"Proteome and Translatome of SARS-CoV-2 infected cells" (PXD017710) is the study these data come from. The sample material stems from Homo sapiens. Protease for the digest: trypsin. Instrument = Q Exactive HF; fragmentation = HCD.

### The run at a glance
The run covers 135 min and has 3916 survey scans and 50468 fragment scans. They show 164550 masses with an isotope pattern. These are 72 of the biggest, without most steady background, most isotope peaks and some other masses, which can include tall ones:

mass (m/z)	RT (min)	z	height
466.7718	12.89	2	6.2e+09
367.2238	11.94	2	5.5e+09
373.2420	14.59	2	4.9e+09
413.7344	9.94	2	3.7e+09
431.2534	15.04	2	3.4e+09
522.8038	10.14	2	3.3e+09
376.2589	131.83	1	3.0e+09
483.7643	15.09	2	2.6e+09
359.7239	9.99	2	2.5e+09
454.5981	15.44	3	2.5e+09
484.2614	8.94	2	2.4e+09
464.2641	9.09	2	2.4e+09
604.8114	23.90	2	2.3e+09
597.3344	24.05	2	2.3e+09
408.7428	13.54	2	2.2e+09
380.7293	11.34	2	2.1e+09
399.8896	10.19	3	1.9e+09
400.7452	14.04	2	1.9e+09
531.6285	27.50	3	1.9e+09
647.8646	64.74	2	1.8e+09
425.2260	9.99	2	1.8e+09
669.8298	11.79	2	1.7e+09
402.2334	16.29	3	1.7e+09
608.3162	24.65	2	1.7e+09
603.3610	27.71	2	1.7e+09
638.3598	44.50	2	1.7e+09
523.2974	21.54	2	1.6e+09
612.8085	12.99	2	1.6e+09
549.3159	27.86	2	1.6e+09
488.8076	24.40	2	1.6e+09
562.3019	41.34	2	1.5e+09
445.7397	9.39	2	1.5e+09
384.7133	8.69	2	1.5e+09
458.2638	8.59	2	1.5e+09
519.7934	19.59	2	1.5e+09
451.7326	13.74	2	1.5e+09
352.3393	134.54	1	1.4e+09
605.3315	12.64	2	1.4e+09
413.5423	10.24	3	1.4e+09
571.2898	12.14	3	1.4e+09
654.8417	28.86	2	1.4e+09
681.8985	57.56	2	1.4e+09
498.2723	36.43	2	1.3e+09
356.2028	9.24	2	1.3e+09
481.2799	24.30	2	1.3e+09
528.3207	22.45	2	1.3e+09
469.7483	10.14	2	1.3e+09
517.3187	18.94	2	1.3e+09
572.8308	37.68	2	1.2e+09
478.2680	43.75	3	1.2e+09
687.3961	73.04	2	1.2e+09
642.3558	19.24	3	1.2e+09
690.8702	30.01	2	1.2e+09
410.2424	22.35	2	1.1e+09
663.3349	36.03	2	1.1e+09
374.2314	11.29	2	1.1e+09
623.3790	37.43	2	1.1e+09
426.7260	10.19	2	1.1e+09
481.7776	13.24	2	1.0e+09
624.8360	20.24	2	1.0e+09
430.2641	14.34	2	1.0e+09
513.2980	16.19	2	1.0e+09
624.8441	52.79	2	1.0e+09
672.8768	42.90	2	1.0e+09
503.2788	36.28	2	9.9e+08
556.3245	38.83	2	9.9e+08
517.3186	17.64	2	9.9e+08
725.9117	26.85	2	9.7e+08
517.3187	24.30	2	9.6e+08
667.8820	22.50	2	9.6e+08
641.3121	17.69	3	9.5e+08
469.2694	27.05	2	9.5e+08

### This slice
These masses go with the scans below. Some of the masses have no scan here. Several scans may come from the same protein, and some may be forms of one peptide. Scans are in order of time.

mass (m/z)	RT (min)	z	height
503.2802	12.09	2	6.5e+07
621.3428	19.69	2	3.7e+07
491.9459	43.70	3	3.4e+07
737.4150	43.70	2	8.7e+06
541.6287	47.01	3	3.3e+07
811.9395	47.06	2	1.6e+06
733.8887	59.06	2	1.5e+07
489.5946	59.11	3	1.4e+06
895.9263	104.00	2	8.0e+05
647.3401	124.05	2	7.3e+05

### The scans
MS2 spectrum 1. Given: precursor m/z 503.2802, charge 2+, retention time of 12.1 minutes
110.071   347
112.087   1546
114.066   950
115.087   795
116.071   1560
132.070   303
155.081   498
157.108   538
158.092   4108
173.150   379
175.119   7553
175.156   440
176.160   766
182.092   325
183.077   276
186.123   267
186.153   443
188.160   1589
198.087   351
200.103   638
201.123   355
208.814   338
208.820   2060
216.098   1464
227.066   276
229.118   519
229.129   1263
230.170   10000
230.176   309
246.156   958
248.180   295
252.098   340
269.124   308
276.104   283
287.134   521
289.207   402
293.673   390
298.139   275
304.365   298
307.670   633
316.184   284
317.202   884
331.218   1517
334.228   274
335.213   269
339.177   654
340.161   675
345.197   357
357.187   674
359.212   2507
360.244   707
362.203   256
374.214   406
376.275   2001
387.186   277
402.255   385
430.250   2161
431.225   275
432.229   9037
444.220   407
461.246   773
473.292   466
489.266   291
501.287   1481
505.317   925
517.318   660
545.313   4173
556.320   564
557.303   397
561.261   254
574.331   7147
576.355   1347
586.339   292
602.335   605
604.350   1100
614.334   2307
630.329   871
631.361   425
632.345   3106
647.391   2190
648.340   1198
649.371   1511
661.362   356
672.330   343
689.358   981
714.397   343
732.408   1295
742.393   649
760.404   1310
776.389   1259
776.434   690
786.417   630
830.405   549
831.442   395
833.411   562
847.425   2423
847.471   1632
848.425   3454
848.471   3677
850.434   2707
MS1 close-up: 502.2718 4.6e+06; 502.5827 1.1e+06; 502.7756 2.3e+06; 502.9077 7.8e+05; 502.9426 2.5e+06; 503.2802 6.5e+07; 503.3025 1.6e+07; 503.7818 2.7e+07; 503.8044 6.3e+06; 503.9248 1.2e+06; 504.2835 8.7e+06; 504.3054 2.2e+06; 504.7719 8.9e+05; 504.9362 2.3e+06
Best match: (tmt)-SDLSQAR - 99%
Ion assignments: cleaved tag 230.170, b2+ 432.229, y1+ 175.119, y5+ 574.331, b3+ 545.313, y1-NH3+ 158.092, b4+ 632.345, b4-H2O+ 614.334, immonium R-NH3 112.087, b5+ 760.404, a5+ 732.408, y2-NH3+ 229.129, a4+ 604.350, y6+ 689.358, y2+ 246.156, b1+ 317.202, y4+ 461.246, y3-NH3+ 357.187, a3+ 517.318, b5-H2O+ 742.393, y5-H2O+ 556.320, y1-H2O+ 157.108, internal SQA 287.134, y4-NH3+ 444.220, y3+ 374.214, a1+ 289.207, y5-NH3+ 557.303, b6+ 831.442, y6-NH3+ 672.330, internal SQA-H2O 269.124

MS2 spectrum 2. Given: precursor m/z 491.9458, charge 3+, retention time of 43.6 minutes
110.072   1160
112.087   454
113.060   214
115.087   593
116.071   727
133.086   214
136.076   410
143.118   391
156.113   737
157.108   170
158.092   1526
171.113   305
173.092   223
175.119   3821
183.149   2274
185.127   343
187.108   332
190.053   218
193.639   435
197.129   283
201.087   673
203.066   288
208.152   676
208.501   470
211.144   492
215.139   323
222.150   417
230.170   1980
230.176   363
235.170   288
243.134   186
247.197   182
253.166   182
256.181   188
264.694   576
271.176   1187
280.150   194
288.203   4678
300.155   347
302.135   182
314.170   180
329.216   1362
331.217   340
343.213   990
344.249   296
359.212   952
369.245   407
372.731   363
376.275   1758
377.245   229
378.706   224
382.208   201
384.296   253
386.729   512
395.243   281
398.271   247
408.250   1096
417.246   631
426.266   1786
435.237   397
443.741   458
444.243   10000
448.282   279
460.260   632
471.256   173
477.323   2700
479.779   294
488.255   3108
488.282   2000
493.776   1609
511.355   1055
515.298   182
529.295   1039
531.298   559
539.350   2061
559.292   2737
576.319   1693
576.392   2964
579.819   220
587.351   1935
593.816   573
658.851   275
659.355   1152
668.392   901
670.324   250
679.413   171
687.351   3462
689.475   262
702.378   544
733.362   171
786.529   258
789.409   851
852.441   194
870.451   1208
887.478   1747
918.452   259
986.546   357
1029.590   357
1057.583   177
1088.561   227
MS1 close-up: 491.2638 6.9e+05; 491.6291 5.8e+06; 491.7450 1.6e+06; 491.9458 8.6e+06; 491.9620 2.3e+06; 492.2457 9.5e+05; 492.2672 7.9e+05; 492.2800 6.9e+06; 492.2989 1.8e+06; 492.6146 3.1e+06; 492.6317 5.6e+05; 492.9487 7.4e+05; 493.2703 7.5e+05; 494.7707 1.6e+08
Best match: (tmt)-RGLESDVAELR - 99%
Ion assignments: b6++ 444.243, y2+ 288.203, y1+ 175.119, b3-NH3+ 539.350, y4+ 488.282, cleaved tag 230.170, y5+ 587.351, b2-NH3+ 426.266, b6+ 887.478, b7++ 493.776, y1-NH3+ 158.092, b6-NH3+ 870.451, y2-NH3+ 271.176, b8++ 529.295, b4++ 343.213, b4-NH3+ 668.392, y7+ 789.409, internal AE 201.087, y3+ 417.246, b9++ 593.816, y6+ 702.378, b5++ 386.729, immonium R-NH3 112.087, b1++ 193.639, b2++ 222.150, b6-H2O++ 435.237, internal GL-CO 143.118, a8+ 1029.590, b7+ 986.546, internal GLE 300.155, internal LE-CO 215.139, internal GL 171.113, internal SD 203.066, y8+ 918.452, y10+ 1088.561, internal AE-CO 173.092, internal LE 243.134, internal SDV 302.135, internal AEL 314.170, b8+ 1057.583, y4-NH3+ 471.256, y1-H2O+ 157.108

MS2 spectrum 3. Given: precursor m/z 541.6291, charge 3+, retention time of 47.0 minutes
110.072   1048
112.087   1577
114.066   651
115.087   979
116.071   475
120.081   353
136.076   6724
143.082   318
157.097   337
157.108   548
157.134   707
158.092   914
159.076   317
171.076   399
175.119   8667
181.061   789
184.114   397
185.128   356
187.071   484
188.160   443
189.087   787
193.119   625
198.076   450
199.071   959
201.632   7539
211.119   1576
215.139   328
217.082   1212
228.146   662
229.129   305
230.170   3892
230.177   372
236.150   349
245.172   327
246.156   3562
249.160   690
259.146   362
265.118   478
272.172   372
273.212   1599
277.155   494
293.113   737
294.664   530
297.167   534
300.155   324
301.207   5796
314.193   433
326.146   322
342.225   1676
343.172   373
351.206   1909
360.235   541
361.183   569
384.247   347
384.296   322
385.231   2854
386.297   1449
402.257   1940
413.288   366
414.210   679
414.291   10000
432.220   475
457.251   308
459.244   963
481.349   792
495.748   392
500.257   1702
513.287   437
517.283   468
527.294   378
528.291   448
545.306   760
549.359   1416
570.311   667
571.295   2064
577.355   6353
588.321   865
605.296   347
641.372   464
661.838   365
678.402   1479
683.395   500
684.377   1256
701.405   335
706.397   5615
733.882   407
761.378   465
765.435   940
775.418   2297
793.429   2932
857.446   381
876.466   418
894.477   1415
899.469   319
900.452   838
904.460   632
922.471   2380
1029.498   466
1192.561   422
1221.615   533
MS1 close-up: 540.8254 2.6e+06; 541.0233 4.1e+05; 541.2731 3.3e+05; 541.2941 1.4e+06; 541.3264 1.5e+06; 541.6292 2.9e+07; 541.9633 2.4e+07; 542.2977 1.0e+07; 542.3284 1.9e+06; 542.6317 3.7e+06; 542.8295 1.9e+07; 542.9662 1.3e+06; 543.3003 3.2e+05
Best match: (tmt)-ALYESELADARR - 99%
Ion assignments: b2+ 414.291, y1+ 175.119, y3++ 201.632, immonium Y 136.076, b3+ 577.355, b1+ 301.207, b4+ 706.397, cleaved tag 230.170, b5+ 793.429, y3-NH3+ 385.231, b6+ 922.471, b5-H2O+ 775.418, y5-NH3+ 571.295, y3+ 402.257, y6++ 351.206, y4-NH3+ 500.257, a1+ 273.212, immonium R-NH3 112.087, a4+ 678.402, a2+ 386.297, a3+ 549.359, a6+ 894.477, y6-NH3+ 684.377, internal ES 217.082, y8++ 459.244, internal ES-H2O 199.071, a5+ 765.435, y1-NH3+ 158.092, y5+ 588.321, y8-NH3+ 900.452, internal ES-CO 189.087, internal YE 293.113, internal LA-CO 157.134, internal LY-CO 249.160, internal ADAR 414.210, y5-H2O+ 570.311, internal AR 228.146, b6-H2O+ 904.460, y3-NH3++ 193.119, y1-H2O+ 157.108, b9+ 1221.615, y5++ 294.664, y6-H2O+ 683.395, internal LY 277.155, internal AD 187.071, internal YE-CO 265.118, y4+ 517.283, y9-NH3+ 1029.498, y2-NH3+ 314.193, y10-NH3+ 1192.561, internal DAR 343.172, y11++ 661.838, y4++ 259.146, internal LA 185.128, y3-H2O+ 384.247, y10++ 605.296, y6+ 701.405, internal LAD 300.155, y8-H2O+ 899.469, internal AD-CO 159.076

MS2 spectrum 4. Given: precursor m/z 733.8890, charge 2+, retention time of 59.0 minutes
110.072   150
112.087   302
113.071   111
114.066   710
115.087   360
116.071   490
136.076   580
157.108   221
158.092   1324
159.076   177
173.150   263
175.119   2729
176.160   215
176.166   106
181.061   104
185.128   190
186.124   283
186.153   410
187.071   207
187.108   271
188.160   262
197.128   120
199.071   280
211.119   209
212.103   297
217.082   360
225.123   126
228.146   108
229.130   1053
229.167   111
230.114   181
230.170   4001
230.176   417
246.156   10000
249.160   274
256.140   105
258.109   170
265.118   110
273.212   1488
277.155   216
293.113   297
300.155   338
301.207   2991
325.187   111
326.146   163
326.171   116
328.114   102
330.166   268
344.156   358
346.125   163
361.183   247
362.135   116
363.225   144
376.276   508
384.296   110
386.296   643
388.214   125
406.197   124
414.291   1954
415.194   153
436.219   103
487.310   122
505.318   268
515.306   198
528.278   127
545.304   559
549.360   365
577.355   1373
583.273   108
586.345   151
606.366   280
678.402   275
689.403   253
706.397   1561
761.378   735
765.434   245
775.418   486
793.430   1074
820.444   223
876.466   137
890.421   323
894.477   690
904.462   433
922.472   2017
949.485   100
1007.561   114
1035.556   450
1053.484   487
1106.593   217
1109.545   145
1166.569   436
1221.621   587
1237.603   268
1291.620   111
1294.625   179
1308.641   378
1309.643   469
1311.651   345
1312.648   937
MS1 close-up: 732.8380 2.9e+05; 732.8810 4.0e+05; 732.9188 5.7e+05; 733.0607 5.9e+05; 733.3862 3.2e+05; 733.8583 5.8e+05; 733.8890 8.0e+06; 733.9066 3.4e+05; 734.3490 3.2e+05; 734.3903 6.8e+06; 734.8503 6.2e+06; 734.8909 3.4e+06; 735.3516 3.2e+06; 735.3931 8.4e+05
Against scan 3, the neutral mass is about 156.10 Da lighter. Recurring here: scan 3's b1+, b2+, b3+, b4+, b5+, b6+, b9+ and y1+. Shifted by that mass: that scan's y3+ to 246.156 (y2+ here), y4+ to 361.183 (y3+ here), y6+ to 545.304 (y5+ here).
Best match: (tmt)-ALYESELADAR - 99%
Ion assignments: y2+ 246.156, cleaved tag 230.170, b1+ 301.207, y1+ 175.119, b6+ 922.472, b2+ 414.291, b4+ 706.397, a1+ 273.212, b3+ 577.355, y1-NH3+ 158.092, b5+ 793.430, y2-NH3+ 229.130, y7+ 761.378, a6+ 894.477, a2+ 386.296, b9+ 1221.621, immonium Y 136.076, y5+ 545.304, y9+ 1053.484, b5-H2O+ 775.418, b7+ 1035.556, y10+ 1166.569, b6-H2O+ 904.462, a3+ 549.360, internal ES 217.082, y3-NH3+ 344.156, internal LAD 300.155, y8+ 890.421, immonium R-NH3 112.087, internal YE 293.113, internal ES-H2O 199.071, a4+ 678.402, internal LY-CO 249.160, internal SEL 330.166, y3+ 361.183, a5+ 765.434, y1-H2O+ 157.108, b8+ 1106.593, internal LY 277.155, internal AD 187.071, internal LA 185.128, internal AD-CO 159.076, internal ADA 258.109, internal ESE 346.125, y4-NH3+ 415.194, y5-NH3+ 528.278, internal LYE 406.197, a7+ 1007.561, internal YE-CO 265.118, y2-H2O+ 228.146, internal ESE-H2O 328.114

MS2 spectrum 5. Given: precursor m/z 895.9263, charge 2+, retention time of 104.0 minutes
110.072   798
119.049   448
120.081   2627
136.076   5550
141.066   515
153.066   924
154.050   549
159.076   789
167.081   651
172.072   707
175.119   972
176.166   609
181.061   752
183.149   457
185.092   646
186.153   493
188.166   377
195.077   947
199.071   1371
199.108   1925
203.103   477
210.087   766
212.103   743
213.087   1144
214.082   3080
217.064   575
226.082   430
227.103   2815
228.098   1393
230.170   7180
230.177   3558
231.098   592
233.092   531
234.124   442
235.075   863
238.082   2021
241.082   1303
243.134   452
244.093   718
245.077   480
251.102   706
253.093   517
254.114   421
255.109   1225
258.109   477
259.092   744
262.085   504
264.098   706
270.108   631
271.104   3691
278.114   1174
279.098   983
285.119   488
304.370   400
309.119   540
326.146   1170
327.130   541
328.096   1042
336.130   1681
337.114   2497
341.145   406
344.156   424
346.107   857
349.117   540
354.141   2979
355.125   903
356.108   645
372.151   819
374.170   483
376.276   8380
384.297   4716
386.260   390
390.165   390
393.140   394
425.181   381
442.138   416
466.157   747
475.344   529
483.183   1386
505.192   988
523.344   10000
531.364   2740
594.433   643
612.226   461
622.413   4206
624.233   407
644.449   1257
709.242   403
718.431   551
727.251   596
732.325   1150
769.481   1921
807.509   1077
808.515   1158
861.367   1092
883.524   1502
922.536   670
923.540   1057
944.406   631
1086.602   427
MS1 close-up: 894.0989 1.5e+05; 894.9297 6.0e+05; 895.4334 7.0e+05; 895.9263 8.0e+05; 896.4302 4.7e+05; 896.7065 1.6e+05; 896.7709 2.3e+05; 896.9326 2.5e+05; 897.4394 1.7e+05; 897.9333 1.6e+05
Best match: (ac)-GNGTEEDYNFVFK(tmt) - 99%
Ion assignments: y2+ 523.344, y1+ 376.276, cleaved tag 230.170, immonium Y 136.076, y3+ 622.413, b3+ 271.104, b2+ 214.082, b4-H2O+ 354.141, immonium F 120.081, y4+ 769.481, y5+ 883.524, b5-H2O+ 483.183, b4-NH3+ 355.125, b4+ 372.151, b7-H2O+ 727.251, b3-H2O+ 253.093, b6-H2O+ 612.226, a4+ 344.156, internal DYN 393.140, internal YNF 425.181

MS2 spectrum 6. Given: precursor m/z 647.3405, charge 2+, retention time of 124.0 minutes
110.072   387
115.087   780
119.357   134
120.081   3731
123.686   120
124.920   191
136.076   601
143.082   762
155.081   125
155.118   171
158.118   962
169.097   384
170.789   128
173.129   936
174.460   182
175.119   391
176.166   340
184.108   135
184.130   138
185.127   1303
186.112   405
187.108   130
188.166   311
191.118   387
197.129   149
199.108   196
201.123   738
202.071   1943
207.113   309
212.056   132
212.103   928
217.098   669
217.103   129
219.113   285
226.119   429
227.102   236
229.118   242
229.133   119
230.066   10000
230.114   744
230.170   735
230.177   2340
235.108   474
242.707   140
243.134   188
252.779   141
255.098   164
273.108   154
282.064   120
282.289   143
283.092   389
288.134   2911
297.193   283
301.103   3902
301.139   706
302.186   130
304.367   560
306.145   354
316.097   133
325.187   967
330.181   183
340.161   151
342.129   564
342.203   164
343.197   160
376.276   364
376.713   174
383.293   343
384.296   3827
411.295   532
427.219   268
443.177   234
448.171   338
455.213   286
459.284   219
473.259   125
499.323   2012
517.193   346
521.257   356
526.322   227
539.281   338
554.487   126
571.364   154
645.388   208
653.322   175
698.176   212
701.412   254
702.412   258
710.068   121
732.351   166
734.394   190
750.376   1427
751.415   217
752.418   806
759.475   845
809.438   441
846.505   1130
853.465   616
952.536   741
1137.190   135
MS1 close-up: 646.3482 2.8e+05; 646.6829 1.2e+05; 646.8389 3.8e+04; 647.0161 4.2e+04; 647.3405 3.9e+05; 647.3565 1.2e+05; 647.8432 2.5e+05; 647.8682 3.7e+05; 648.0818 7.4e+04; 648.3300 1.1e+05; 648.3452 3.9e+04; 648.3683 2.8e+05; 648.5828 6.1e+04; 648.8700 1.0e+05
Best match: no confident match

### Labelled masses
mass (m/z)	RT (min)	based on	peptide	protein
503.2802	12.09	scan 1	(tmt)-SDLSQAR	RAB25
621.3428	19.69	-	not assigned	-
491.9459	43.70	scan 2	(tmt)-RGLESDVAELR	LMNB2
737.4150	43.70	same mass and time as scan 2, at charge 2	(tmt)-RGLESDVAELR	LMNB2
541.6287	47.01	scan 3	(tmt)-ALYESELADARR	LMNB2
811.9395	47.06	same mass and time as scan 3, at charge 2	(tmt)-ALYESELADARR	LMNB2
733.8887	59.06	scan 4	(tmt)-ALYESELADAR	LMNB2
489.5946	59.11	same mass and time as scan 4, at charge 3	(tmt)-ALYESELADAR	LMNB2
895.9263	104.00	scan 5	(ac)-GNGTEEDYNFVFK(tmt)	RAB25
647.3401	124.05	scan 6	not assigned	-

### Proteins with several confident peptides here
- Scans 1 and 5: 2 peptides of Ras-related protein Rab-25 (RAB25, P57735). These scans cover residues 2-14 and 127-133 of its 213 residues.
- Scans 2, 3 and 4: 3 peptides of Lamin-B2 (LMNB2, Q03252). These scans cover residues 94-105 and 171-181 of its 620 residues.